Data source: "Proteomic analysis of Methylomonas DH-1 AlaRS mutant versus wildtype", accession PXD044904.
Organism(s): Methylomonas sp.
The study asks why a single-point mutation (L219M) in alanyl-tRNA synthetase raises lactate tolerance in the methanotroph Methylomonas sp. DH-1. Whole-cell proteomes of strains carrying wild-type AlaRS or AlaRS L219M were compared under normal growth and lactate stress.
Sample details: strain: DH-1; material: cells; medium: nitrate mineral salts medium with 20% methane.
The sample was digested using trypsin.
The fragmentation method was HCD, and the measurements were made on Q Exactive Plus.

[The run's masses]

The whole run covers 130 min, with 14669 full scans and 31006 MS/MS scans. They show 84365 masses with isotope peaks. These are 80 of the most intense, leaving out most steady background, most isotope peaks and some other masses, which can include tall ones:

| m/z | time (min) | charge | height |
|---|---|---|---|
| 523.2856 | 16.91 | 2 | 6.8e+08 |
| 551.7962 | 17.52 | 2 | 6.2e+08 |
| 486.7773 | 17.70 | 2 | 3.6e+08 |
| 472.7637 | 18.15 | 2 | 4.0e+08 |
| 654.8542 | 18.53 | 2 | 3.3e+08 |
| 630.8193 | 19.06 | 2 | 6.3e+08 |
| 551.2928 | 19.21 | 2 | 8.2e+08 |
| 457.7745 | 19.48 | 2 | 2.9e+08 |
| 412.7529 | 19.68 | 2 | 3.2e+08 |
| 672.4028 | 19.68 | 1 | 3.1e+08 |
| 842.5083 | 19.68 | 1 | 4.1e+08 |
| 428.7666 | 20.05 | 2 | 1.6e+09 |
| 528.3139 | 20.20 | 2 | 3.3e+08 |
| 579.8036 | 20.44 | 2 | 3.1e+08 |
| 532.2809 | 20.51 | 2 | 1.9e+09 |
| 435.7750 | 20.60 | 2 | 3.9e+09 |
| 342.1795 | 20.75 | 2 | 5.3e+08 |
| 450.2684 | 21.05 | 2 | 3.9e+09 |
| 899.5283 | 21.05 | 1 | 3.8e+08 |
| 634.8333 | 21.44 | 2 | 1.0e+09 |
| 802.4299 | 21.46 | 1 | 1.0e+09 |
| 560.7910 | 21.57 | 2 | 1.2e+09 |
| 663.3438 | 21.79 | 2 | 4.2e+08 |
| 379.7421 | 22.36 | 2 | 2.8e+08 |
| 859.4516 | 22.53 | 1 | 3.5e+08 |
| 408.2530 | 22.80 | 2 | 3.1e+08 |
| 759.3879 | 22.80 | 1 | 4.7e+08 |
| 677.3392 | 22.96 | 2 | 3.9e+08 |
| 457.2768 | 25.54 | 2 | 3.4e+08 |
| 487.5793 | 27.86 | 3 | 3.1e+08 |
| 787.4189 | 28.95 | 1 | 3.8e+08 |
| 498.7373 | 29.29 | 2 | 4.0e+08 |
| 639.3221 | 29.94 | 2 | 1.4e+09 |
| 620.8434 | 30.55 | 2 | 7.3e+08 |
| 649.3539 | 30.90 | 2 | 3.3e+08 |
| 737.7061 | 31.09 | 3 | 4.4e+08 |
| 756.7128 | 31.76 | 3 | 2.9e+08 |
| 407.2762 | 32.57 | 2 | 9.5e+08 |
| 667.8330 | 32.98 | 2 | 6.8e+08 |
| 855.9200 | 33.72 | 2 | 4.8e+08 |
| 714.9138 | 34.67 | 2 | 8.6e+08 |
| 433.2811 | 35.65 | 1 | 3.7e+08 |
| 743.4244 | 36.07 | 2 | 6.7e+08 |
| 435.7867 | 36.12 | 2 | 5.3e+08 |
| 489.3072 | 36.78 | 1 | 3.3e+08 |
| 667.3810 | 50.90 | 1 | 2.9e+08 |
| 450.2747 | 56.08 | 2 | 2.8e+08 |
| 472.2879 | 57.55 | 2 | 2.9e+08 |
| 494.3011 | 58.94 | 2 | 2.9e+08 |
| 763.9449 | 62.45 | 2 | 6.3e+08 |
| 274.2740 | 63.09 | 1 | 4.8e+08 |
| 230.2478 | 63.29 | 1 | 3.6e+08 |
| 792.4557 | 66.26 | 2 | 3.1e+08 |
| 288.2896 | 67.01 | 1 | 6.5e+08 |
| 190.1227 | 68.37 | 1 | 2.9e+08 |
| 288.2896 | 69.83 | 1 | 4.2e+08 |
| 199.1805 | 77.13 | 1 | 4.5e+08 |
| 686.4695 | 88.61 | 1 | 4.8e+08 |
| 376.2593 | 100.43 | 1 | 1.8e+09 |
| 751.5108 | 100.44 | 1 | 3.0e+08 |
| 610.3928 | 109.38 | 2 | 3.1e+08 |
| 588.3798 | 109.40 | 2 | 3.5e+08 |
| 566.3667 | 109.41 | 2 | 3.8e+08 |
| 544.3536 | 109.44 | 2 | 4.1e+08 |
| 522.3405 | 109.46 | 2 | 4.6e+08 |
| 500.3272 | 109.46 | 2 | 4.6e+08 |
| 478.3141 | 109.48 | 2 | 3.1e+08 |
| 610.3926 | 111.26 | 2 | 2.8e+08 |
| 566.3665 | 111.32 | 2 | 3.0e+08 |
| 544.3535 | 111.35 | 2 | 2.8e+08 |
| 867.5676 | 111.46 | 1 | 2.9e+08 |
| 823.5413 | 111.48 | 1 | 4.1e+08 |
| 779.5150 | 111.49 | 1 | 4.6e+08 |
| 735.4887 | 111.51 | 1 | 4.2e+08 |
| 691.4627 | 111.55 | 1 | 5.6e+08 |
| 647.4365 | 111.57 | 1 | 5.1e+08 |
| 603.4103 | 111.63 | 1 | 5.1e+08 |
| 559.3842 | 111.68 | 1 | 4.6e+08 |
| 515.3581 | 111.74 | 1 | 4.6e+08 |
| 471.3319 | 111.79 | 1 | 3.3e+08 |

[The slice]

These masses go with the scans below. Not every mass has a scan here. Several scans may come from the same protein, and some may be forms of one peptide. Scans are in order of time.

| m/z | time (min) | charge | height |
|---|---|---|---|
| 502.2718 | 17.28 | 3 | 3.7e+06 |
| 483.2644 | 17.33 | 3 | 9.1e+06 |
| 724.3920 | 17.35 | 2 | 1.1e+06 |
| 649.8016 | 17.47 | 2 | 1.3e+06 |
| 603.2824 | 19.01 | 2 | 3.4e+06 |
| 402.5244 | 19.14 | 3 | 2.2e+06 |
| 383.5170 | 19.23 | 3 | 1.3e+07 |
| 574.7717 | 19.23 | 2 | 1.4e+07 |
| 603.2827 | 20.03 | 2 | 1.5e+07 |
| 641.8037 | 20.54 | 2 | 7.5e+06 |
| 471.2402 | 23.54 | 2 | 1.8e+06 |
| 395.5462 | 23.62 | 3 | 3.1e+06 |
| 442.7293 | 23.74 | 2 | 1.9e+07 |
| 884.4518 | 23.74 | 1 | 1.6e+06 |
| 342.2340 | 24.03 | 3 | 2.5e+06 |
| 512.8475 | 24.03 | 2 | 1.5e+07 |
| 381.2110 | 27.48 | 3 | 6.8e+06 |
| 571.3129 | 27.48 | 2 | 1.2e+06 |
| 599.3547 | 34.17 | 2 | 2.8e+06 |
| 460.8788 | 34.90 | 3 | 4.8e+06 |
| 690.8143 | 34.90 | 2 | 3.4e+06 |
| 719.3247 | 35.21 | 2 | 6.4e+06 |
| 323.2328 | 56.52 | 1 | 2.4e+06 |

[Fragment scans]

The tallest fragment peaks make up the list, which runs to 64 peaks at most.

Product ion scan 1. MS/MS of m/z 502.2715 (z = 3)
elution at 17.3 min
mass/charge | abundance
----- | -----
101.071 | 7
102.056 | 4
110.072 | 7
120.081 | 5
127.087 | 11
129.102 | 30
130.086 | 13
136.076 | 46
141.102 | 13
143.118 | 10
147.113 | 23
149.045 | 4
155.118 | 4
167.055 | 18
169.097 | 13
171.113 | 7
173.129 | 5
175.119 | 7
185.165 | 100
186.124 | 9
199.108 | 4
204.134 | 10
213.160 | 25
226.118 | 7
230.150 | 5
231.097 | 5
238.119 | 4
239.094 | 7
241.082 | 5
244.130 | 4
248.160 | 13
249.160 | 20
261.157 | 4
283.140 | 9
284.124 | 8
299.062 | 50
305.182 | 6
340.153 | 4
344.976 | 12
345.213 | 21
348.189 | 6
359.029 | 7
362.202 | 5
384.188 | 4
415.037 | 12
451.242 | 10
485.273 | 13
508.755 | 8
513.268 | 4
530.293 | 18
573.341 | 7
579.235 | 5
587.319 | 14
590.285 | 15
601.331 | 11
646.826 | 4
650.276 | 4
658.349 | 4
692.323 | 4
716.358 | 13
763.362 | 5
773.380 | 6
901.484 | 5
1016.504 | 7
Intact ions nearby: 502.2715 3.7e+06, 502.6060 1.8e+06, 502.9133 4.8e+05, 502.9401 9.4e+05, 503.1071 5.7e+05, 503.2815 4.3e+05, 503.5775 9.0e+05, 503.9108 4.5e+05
Matches:
1) LVIYDK[+57.0215]DAPANTK (low)
2) LVIYDKD[+57.0215]APANTK (very low)
Peak assignments under the best match:
mz,ion
147.113,y1
248.160,y2
362.202,y3
530.293,y5
601.331,y6
716.358,y7
901.484,y8
451.242,y8++
1016.504,y9
508.755,y9++
590.285,y10++
646.826,y11++
213.160,b2
129.102,y1-H2O
130.086,y1-NH3
230.150,y2-H2O
513.268,y5-NH3
185.165,a2
141.102,int(AP-CO)
169.097,int(AP)
283.140,int(PAN)
284.124,int(DAP)
384.188,int(PANT)
136.076,imm. Y

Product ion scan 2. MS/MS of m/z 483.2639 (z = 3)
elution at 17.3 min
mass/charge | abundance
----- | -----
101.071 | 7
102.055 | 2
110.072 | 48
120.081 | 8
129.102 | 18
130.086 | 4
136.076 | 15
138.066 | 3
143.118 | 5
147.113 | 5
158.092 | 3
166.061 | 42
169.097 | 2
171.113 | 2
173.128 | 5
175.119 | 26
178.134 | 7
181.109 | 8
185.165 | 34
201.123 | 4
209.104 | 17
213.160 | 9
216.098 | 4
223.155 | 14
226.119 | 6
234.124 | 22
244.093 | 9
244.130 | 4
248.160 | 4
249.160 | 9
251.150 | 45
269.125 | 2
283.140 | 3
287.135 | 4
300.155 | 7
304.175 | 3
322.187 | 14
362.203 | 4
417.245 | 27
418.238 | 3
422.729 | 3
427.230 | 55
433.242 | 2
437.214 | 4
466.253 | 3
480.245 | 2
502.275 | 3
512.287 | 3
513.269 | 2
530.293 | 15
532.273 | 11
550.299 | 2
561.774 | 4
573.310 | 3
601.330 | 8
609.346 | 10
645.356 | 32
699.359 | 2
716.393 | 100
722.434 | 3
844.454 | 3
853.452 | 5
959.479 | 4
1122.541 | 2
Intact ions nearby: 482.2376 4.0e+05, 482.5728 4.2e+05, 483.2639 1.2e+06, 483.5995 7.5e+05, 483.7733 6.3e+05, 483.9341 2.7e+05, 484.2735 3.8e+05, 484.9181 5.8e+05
Matches:
1) LVIYDKDAPANTK (high)
Peak assignments:
mz,ion
147.113,y1
248.160,y2
362.203,y3
433.242,y4
530.293,y5
601.330,y6
844.454,y8
422.729,y8++
959.479,y9
480.245,y9++
1122.541,y10
561.774,y10++
213.160,b2
129.102,y1-H2O
130.086,y1-NH3
512.287,y5-H2O
513.269,y5-NH3
185.165,a2
136.076,imm. Y

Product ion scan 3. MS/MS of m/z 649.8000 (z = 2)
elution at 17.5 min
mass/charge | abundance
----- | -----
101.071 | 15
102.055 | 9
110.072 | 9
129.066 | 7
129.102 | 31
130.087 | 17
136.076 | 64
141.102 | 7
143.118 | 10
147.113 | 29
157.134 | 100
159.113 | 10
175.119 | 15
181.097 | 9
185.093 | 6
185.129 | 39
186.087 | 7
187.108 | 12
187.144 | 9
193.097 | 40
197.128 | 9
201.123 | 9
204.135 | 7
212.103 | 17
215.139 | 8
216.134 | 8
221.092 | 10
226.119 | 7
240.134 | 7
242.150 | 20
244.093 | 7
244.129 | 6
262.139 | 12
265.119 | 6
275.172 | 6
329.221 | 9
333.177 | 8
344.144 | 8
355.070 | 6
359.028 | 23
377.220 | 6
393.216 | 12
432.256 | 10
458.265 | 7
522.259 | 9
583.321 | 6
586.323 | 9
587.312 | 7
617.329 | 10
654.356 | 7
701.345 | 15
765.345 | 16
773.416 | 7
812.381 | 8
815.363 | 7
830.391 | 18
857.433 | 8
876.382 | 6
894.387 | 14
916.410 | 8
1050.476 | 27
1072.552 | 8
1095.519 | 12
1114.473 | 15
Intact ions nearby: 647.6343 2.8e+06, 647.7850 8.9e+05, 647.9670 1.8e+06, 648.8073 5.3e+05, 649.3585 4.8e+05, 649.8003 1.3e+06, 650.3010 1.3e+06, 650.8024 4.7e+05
Matches:
1) ALGYENEEM[+15.9949]VK (high)
Peak assignments:
mz,ion
147.113,y1
393.216,y3
522.259,y4
765.345,y6
894.387,y7
1114.473,y9
185.129,b2
242.150,b3
129.102,y1-H2O
130.087,y1-NH3
329.221,y3-CH4SO
458.265,y4-CH4SO
701.345,y6-CH4SO
830.391,y7-CH4SO
876.382,y7-H2O
1050.476,y9-CH4SO
157.134,a2
102.055,imm. E
136.076,imm. Y

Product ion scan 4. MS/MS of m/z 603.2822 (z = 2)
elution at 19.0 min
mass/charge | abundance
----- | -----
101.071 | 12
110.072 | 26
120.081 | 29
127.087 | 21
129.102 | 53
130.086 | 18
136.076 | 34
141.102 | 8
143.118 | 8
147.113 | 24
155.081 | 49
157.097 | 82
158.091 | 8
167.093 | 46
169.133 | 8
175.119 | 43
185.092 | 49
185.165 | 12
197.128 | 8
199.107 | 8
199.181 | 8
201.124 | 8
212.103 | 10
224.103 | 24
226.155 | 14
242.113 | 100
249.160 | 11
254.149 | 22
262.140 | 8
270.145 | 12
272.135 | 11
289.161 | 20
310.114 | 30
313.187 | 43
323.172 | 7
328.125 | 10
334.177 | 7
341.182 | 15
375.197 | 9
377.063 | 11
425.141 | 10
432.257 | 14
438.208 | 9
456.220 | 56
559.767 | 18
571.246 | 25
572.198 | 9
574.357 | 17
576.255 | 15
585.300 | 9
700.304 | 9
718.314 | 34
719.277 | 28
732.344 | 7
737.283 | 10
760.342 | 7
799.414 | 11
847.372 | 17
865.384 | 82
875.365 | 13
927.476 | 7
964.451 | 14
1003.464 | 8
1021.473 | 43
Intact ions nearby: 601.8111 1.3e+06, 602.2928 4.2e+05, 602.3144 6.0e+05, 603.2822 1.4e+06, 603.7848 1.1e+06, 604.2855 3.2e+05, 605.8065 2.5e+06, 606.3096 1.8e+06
Matches:
1) SPGVFFDH[+57.0215]DK (medium)
Peak assignments:
mz,ion
147.113,y1
262.140,y2
456.220,y3
571.246,y4
718.314,y5
865.384,y6
964.451,y7
1021.473,y8
559.767,y9++
185.092,b2
242.113,b3
341.182,b4
129.102,y1-H2O
130.086,y1-NH3
438.208,y3-H2O
700.304,y5-H2O
847.372,y6-H2O
1003.464,y8-H2O
224.103,b3-H2O
323.172,b4-H2O
157.097,a2
313.187,a4
127.087,int(PG-CO)
155.081,int(PG)
254.149,int(PGV)
310.114,int(DH[+57.0215])
425.141,int(DH[+57.0215]D)
110.072,imm. H
120.081,imm. F

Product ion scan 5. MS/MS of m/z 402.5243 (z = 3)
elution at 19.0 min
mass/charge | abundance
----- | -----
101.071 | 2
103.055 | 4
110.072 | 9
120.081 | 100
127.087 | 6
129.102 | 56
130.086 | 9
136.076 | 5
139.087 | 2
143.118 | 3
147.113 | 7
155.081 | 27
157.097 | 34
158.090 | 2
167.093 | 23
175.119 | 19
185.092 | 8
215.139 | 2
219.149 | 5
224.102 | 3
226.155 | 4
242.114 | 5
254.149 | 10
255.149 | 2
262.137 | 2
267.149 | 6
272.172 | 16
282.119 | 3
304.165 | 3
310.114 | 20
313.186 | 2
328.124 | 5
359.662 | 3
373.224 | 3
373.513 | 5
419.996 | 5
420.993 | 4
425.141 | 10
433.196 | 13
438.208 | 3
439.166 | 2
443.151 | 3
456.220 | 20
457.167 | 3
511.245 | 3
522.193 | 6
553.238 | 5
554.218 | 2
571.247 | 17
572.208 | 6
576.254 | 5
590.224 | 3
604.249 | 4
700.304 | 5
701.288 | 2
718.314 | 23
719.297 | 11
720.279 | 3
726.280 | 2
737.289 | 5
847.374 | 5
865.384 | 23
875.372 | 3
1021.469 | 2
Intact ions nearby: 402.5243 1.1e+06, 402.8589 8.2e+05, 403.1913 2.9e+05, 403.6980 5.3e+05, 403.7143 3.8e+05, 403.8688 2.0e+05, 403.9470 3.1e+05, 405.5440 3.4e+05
Matches:
1) SPGVFFDH[+57.0215]DK (fairly high)
Peak assignments:
mz,ion
147.113,y1
262.137,y2
456.220,y3
571.247,y4
718.314,y5
359.662,y5++
865.384,y6
433.196,y6++
1021.469,y8
511.245,y8++
373.513,y9+++
185.092,b2
242.114,b3
129.102,y1-H2O
130.086,y1-NH3
438.208,y3-H2O
553.238,y4-H2O
554.218,y4-NH3
700.304,y5-H2O
701.288,y5-NH3
847.374,y6-H2O
224.102,b3-H2O
157.097,a2
127.087,int(PG-CO)
155.081,int(PG)
254.149,int(PGV)
282.119,int(DH[+57.0215]-CO)
304.165,int(GVF)
310.114,int(DH[+57.0215])
425.141,int(DH[+57.0215]D)
572.208,int(FDH[+57.0215]D)
604.249,int(FFDH[+57.0215])
110.072,imm. H
120.081,imm. F

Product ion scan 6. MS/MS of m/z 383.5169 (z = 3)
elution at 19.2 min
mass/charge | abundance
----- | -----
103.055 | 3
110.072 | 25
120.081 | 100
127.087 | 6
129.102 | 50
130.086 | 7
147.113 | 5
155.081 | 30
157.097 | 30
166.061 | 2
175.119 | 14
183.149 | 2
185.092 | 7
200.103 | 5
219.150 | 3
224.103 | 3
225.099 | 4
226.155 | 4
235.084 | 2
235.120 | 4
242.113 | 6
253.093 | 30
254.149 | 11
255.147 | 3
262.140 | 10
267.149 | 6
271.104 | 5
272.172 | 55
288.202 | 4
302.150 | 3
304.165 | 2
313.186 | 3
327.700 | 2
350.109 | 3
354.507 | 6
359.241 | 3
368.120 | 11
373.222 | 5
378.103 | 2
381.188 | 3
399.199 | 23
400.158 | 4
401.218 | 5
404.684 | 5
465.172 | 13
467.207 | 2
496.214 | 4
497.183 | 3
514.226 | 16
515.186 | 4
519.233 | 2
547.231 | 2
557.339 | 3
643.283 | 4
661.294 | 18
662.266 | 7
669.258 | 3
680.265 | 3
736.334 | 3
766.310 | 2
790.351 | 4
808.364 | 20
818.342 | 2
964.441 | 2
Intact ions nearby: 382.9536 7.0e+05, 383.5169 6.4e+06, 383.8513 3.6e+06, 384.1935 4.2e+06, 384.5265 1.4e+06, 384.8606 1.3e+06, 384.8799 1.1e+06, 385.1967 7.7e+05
Against scan 5, this peptide measures about 57.02 Da lighter. Shared peaks include scan 5's b2, b3, y1 and y2. Moved by the same mass, divided by the ion's charge: scan 5's y3 to 399.199, y4 to 514.226, y5 to 661.294, y6 to 808.364, y6++ to 404.684.
Matches:
1) SPGVFFDHDK (high)
Peak assignments:
mz,ion
147.113,y1
262.140,y2
399.199,y3
200.103,y3++
514.226,y4
661.294,y5
808.364,y6
404.684,y6++
354.507,y9+++
185.092,b2
242.113,b3
129.102,y1-H2O
130.086,y1-NH3
381.188,y3-H2O
496.214,y4-H2O
643.283,y5-H2O
790.351,y6-H2O
224.103,b3-H2O
157.097,a2
127.087,int(PG-CO)
155.081,int(PG)
225.099,int(DH-CO)
253.093,int(DH)
254.149,int(PGV)
304.165,int(GVF)
368.120,int(DHD)
400.158,int(FDH)
401.218,int(PGVF)
515.186,int(FDHD)
547.231,int(FFDH)
110.072,imm. H
120.081,imm. F

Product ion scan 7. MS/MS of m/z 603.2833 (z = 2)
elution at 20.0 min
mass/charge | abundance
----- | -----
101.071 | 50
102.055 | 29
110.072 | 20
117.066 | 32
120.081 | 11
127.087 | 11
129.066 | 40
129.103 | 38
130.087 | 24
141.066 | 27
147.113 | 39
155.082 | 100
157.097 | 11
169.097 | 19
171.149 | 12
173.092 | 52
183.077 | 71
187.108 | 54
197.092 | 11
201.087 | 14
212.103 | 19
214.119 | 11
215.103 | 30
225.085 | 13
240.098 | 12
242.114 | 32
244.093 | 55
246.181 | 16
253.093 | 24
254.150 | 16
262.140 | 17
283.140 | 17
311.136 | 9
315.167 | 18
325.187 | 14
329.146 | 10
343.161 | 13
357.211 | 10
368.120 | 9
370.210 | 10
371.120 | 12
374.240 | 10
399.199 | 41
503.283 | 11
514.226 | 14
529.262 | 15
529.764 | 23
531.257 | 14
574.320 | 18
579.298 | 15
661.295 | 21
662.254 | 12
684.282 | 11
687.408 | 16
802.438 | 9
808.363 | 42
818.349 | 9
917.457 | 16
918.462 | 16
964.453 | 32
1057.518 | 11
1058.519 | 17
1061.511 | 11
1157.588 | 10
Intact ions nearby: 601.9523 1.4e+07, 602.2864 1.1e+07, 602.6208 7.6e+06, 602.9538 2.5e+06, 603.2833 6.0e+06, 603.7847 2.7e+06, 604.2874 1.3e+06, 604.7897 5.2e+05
Against scan 6, the neutral mass is about 57.02 Da heavier. The peaks in common include that scan's y1, y2, y3, y4, y5 and y6. Moved by the same mass: that scan's b2 to 242.114.
Matches:
1) [+57.0215]-SPGVFFDHDK (medium)
Peak assignments:
mz,ion
147.113,y1
262.140,y2
399.199,y3
514.226,y4
661.295,y5
808.363,y6
964.453,y8
1061.511,y9
531.257,y9++
242.114,b2
129.103,y1-H2O
130.087,y1-NH3
117.066,a1
214.119,a2
254.150,int(PGV)
368.120,int(DHD)
110.072,imm. H
120.081,imm. F

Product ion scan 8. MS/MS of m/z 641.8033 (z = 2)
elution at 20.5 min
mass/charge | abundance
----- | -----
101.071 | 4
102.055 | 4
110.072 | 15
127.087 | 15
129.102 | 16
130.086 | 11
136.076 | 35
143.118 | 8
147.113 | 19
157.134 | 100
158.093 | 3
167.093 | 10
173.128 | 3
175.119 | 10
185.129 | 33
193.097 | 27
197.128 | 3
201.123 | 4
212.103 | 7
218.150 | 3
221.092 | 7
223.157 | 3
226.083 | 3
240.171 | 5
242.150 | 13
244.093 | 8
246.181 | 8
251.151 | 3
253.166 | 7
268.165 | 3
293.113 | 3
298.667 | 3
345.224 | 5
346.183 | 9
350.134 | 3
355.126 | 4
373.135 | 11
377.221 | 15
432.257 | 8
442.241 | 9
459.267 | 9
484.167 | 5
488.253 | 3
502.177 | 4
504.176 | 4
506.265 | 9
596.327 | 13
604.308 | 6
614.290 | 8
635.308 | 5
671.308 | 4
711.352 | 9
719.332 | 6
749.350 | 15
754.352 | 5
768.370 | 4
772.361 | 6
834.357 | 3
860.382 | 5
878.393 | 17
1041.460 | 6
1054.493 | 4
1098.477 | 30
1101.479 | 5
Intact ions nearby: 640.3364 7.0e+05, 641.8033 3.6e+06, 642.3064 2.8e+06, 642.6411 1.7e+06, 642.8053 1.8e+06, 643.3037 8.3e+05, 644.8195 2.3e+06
Against scan 3, the neutral mass is about 15.99 Da lighter. The peaks in common include scan 3's b2, b3 and y1. Shifted by that mass: that scan's y3 to 377.221, y4 to 506.265, y6 to 749.350, y7 to 878.393, y9 to 1098.477.
Matches:
1) ALGYENEEMVK (high)
Peak assignments:
mz,ion
147.113,y1
246.181,y2
377.221,y3
506.265,y4
635.308,y5
749.350,y6
878.393,y7
1041.460,y8
1098.477,y9
185.129,b2
242.150,b3
129.102,y1-H2O
130.086,y1-NH3
488.253,y4-H2O
860.382,y7-H2O
157.134,a2
193.097,int(GY-CO)
221.092,int(GY)
226.083,int(EN-H2O)
244.093,int(EN)
293.113,int(YE)
350.134,int(GYE)
355.126,int(ENE-H2O)
373.135,int(ENE)
502.177,int(ENEE)
504.176,int(NEEM)
102.055,imm. E
136.076,imm. Y

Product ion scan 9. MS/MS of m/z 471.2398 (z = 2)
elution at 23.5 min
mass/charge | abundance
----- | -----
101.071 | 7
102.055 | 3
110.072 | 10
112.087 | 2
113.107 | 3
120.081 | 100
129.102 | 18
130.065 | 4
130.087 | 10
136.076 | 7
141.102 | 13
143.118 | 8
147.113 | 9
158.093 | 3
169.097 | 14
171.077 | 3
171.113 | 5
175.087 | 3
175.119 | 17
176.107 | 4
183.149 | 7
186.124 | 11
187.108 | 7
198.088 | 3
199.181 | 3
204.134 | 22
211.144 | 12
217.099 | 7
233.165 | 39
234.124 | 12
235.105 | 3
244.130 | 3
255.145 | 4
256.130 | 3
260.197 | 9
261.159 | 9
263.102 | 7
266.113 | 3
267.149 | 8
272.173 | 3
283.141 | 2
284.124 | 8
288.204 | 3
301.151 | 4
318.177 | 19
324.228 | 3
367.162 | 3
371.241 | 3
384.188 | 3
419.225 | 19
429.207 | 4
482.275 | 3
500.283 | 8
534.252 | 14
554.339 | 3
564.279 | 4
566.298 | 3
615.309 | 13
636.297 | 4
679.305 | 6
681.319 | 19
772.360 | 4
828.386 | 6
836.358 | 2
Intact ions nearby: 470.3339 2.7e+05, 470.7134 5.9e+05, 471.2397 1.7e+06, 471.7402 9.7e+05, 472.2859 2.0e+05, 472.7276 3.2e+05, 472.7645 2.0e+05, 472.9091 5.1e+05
Matches: unassigned

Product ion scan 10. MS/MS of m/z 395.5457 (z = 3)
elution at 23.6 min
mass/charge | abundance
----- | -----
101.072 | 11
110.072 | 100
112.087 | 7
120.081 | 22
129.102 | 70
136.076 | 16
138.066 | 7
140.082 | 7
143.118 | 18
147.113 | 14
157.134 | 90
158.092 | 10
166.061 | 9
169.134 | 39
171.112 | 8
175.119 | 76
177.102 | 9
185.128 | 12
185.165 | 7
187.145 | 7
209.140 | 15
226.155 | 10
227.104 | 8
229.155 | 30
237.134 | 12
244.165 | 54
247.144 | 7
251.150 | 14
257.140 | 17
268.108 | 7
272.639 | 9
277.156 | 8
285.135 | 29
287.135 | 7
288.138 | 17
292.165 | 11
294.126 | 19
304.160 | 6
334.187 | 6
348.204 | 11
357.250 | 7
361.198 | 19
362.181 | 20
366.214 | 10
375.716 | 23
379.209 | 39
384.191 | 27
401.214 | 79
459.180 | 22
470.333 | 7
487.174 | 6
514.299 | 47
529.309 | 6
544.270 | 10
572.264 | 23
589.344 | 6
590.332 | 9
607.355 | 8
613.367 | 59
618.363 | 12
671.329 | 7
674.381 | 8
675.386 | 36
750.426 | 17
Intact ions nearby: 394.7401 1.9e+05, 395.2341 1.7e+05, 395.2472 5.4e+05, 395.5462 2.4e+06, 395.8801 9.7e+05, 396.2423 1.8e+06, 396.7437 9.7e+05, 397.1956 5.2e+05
Matches:
1) [+43.0058]-LMFHVIPER (fairly high)
Peak assignments:
mz,ion
175.119,y1
304.160,y2
401.214,y3
514.299,y4
613.367,y5
750.426,y6
375.716,y6++
288.138,b2
572.264,b4
671.329,b5
158.092,y1-NH3
287.135,y2-NH3
384.191,y3-NH3
129.102,a1
544.270,a4
209.140,int(HV-CO)
227.104,int(PE)
237.134,int(HV)
257.140,int(FH-CO)
285.135,int(FH)
110.072,imm. H
112.087,imm. R-NH3
120.081,imm. F

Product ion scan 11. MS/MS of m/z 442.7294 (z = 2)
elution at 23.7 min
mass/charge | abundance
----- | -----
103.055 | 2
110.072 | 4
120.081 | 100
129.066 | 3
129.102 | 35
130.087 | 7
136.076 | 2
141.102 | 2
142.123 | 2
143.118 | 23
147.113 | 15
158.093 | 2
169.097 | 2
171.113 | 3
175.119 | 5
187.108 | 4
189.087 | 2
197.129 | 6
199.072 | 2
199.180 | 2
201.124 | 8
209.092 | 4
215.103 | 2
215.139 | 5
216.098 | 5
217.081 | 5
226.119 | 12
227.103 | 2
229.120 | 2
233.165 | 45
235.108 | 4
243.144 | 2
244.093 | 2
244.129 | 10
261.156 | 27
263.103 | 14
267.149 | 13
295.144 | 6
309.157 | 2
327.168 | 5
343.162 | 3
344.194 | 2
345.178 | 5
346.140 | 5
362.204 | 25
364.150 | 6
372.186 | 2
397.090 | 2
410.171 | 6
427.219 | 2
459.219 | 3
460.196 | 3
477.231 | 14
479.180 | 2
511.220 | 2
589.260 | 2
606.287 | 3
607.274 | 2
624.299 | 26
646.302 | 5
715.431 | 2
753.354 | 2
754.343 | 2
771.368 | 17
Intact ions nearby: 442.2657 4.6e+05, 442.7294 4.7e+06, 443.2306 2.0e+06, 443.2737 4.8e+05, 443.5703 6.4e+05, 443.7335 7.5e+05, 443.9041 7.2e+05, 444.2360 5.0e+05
Matches:
1) IFFDTNK (high)
Peak assignments:
mz,ion
147.113,y1
362.204,y3
477.231,y4
771.368,y6
261.156,b2
624.299,b5
129.102,y1-H2O
130.087,y1-NH3
243.144,y2-H2O
244.129,y2-NH3
344.194,y3-H2O
345.178,y3-NH3
459.219,y4-H2O
607.274,y5-NH3
753.354,y6-H2O
754.343,y6-NH3
606.287,b5-H2O
233.165,a2
189.087,int(DT-CO)
199.072,int(DT-H2O)
216.098,int(TN)
217.081,int(DT)
235.108,int(FD-CO)
263.103,int(FD)
267.149,int(FF-CO)
295.144,int(FF)
346.140,int(FDT-H2O)
364.150,int(FDT)
410.171,int(FFD)
511.220,int(FFDT)
120.081,imm. F

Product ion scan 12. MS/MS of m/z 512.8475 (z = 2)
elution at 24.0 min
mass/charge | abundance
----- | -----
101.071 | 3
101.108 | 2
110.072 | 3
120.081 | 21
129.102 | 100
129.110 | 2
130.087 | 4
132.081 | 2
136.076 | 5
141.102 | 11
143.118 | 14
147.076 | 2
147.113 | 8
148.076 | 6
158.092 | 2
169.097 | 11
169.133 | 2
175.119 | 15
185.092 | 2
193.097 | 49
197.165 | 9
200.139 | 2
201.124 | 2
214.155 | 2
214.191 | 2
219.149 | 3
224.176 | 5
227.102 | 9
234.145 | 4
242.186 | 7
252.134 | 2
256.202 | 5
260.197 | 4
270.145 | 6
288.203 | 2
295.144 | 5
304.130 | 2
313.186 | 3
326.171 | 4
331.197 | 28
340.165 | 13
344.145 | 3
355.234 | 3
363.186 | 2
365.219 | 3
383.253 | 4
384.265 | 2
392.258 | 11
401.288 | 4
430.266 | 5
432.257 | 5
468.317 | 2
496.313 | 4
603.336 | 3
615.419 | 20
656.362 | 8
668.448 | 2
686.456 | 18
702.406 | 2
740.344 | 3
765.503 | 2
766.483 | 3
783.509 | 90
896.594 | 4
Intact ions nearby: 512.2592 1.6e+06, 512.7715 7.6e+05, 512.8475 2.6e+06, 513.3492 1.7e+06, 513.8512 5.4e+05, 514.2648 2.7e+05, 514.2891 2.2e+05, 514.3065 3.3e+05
Matches:
1) KIPATILLR (high)
Peak assignments:
mz,ion
175.119,y1
288.203,y2
401.288,y3
615.419,y5
686.456,y6
783.509,y7
392.258,y7++
896.594,y8
242.186,b2
158.092,y1-NH3
384.265,y3-NH3
668.448,y6-H2O
765.503,y7-H2O
766.483,y7-NH3
383.253,y7-H2O++
224.176,b2-H2O
101.108,a1
214.191,a2
252.134,int(PAT-H2O)
270.145,int(PAT)
496.313,int(PATIL)

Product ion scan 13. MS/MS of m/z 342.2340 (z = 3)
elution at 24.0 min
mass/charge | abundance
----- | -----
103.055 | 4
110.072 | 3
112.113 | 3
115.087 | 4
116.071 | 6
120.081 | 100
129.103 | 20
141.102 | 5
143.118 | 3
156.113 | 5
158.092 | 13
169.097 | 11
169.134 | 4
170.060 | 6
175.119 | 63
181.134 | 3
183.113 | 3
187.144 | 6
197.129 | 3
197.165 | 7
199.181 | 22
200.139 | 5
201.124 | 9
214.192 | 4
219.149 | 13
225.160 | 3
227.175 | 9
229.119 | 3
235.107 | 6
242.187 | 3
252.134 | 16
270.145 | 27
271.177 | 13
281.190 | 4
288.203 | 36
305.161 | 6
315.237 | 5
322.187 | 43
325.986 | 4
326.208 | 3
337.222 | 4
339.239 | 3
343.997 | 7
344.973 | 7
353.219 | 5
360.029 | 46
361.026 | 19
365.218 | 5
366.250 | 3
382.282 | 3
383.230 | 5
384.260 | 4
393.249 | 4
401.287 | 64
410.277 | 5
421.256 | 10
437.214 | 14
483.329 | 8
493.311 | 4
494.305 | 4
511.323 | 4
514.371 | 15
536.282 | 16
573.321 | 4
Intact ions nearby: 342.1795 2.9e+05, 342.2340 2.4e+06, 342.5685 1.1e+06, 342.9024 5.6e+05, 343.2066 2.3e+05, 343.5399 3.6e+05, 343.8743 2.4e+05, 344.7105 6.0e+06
Same neutral mass as scan 12, at another charge and at about the same time. Shared peaks include scan 12's b2, y1, y2 and y3.
Matches:
1) KIPATILLR (high)
Peak assignments:
mz,ion
175.119,y1
288.203,y2
401.287,y3
514.371,y4
242.187,b2
339.239,b3
410.277,b4
511.323,b5
158.092,y1-NH3
271.177,y2-NH3
384.260,y3-NH3
225.160,b2-NH3
393.249,b4-NH3
197.129,b4-NH3++
493.311,b5-H2O
214.192,a2
382.282,a4
483.329,a5
252.134,int(PAT-H2O)
270.145,int(PAT)
383.230,int(IPAT)

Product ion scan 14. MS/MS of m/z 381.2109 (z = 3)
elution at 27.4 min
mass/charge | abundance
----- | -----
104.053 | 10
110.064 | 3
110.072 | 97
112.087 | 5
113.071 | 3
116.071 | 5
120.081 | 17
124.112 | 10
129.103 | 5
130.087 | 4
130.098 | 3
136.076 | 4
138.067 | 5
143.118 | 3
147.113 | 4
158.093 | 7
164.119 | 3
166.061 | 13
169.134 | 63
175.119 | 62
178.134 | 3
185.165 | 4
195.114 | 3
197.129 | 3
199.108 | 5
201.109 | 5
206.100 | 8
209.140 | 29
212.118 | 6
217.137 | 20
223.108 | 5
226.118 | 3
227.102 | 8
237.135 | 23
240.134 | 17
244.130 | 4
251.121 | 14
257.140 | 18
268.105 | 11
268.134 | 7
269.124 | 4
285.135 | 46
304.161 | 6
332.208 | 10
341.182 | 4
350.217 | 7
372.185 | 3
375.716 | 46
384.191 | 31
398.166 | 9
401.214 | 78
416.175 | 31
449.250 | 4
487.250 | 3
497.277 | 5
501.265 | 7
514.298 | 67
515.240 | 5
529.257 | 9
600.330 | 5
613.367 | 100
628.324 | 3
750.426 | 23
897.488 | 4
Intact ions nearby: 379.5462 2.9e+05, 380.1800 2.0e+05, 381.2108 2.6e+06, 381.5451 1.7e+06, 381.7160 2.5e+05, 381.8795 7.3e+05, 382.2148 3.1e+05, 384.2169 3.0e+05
Relative to scan 10, this peptide measures about 43.00 Da lighter. Recurring here: scan 10's y1, y2, y3, y4, y5, y6 and y6++. Moved by the same mass: scan 10's b4 to 529.257, b5 to 628.324.
Matches:
1) LMFHVIPER (high)
Peak assignments:
mz,ion
175.119,y1
304.161,y2
401.214,y3
201.109,y3++
514.298,y4
613.367,y5
750.426,y6
375.716,y6++
897.488,y7
449.250,y7++
529.257,b4
628.324,b5
158.093,y1-NH3
384.191,y3-NH3
217.137,a2
501.265,a4
600.330,a5
199.108,int(PE-CO)
209.140,int(HV-CO)
227.102,int(PE)
237.135,int(HV)
257.140,int(FH-CO)
285.135,int(FH)
350.217,int(HVI)
416.175,int(MFH)
515.240,int(MFHV)
104.053,imm. M
110.072,imm. H
112.087,imm. R-NH3
120.081,imm. F

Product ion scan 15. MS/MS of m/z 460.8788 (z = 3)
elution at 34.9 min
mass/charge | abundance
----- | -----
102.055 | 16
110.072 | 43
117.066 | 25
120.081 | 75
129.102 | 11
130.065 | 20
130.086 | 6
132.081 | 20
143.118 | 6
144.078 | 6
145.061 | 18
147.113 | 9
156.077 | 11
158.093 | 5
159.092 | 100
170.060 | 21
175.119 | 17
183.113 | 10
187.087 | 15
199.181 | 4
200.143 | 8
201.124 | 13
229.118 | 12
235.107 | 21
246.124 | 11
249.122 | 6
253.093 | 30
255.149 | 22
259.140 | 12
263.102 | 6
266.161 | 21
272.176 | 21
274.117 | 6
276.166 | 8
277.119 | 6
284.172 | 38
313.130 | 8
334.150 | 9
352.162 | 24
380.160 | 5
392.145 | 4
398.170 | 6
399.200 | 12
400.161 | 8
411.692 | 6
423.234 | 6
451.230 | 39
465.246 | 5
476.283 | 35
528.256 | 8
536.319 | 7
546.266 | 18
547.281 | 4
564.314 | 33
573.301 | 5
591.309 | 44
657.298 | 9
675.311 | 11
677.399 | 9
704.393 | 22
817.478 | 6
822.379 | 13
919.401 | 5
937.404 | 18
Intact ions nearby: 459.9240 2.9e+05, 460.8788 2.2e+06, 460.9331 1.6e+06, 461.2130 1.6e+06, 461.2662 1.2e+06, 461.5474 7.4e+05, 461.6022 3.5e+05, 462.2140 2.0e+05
Matches:
1) GSWLDFEFDHK (high)
Peak assignments:
mz,ion
147.113,y1
284.172,y2
399.200,y3
546.266,y4
675.311,y5
822.379,y6
411.692,y6++
937.404,y7
145.061,b2
129.102,y1-H2O
130.086,y1-NH3
266.161,y2-H2O
528.256,y4-H2O
657.298,y5-H2O
919.401,y7-H2O
313.130,b3-H2O
117.066,a2
392.145,int(DFE)
400.161,int(FDH)
102.055,imm. E
110.072,imm. H
120.081,imm. F
159.092,imm. W
Probably co-isolated: HDVVILLDSITR (3+), giving y1 175.119, b2 253.093, y2 276.166, b3 352.162, b4 451.230, y4 476.283, b5 564.314, y5 591.309, b6 677.399, y6 704.393, y7 817.478

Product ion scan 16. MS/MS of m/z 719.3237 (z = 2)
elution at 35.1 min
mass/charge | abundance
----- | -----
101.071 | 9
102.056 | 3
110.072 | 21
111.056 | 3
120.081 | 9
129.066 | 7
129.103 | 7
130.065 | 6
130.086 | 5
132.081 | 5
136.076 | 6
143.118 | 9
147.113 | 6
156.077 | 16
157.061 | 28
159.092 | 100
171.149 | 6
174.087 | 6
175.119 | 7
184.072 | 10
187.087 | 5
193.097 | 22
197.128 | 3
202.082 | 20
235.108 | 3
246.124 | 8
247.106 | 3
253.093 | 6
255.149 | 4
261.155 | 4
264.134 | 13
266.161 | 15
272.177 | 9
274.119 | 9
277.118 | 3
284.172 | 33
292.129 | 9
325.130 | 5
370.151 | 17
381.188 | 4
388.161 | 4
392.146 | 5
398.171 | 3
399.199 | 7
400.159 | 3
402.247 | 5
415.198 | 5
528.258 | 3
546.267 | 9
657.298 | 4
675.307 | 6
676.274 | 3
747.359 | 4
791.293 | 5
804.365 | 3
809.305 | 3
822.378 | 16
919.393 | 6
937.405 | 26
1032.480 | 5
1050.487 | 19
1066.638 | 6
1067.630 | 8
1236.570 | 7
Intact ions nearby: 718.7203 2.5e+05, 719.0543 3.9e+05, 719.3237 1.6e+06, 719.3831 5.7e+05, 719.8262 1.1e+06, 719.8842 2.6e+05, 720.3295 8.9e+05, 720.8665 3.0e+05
Relative to scan 15, the neutral mass is about 57.02 Da heavier. The peaks in common include scan 15's y1, y2, y3, y4, y5, y6 and y7. Moved by the same mass: scan 15's b2 to 202.082.
Matches:
1) [+57.0215]-GSWLDFEFDHK (medium)
Peak assignments:
mz,ion
147.113,y1
284.172,y2
399.199,y3
546.267,y4
675.307,y5
822.378,y6
937.405,y7
1050.487,y8
1236.570,y9
202.082,b2
388.161,b3
129.103,y1-H2O
130.086,y1-NH3
266.161,y2-H2O
381.188,y3-H2O
528.258,y4-H2O
657.298,y5-H2O
804.365,y6-H2O
919.393,y7-H2O
1032.480,y8-H2O
184.072,b2-H2O
370.151,b3-H2O
174.087,a2
246.124,int(SW-CO)
253.093,int(DH)
274.119,int(SW)
277.118,int(FE)
392.146,int(DFE)
400.159,int(FDH)
415.198,int(WLD)
102.056,imm. E
110.072,imm. H
120.081,imm. F
159.092,imm. W

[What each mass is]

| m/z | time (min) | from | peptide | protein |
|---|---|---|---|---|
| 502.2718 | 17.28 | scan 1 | LVIYDK[+57.0215]DAPANTK (uncertain) | rpoB, if the peptide is right |
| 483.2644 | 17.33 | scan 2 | LVIYDKDAPANTK | rpoB |
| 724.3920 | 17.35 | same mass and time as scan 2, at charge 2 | LVIYDKDAPANTK | rpoB |
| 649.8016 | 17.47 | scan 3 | ALGYENEEM[+15.9949]VK | rpoB |
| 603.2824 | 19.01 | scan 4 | SPGVFFDH[+57.0215]DK (uncertain) | rpoB, if the peptide is right |
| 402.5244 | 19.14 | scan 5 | SPGVFFDH[+57.0215]DK | rpoB |
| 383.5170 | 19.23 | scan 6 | SPGVFFDHDK | rpoB |
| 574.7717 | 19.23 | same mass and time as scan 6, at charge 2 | SPGVFFDHDK | rpoB |
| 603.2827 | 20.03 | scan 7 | [+57.0215]-SPGVFFDHDK (uncertain) | rpoB, if the peptide is right |
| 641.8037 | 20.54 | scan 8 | ALGYENEEMVK | rpoB |
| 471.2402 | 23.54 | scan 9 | no label | - |
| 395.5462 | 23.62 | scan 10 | [+43.0058]-LMFHVIPER | rpoB |
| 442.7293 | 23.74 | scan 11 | IFFDTNK | rpoB |
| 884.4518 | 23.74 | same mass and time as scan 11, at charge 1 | IFFDTNK | rpoB |
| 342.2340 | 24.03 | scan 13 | KIPATILLR | rpoB |
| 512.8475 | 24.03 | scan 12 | KIPATILLR | rpoB |
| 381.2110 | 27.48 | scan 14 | LMFHVIPER | rpoB |
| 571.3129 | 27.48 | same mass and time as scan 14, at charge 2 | LMFHVIPER | rpoB |
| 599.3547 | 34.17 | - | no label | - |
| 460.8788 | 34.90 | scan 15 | GSWLDFEFDHK | rpoB |
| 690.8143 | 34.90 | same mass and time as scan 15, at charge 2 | GSWLDFEFDHK | rpoB |
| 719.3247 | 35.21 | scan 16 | [+57.0215]-GSWLDFEFDHK (uncertain) | rpoB, if the peptide is right |
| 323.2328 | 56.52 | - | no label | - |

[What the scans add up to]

- Scans 2, 3, 5, 6, 8, 10, 11, 12, 13, 14 and 15: 7 peptides of DNA-directed RNA polymerase subunit beta (rpoB, A0A177NUF9, Methylomonas koyamae). These scans cover residues 106-118, 158-167, 187-197, 209-235 and 243-251 of its 1358 residues. Scans 1, 4, 7 and 16 may belong here too.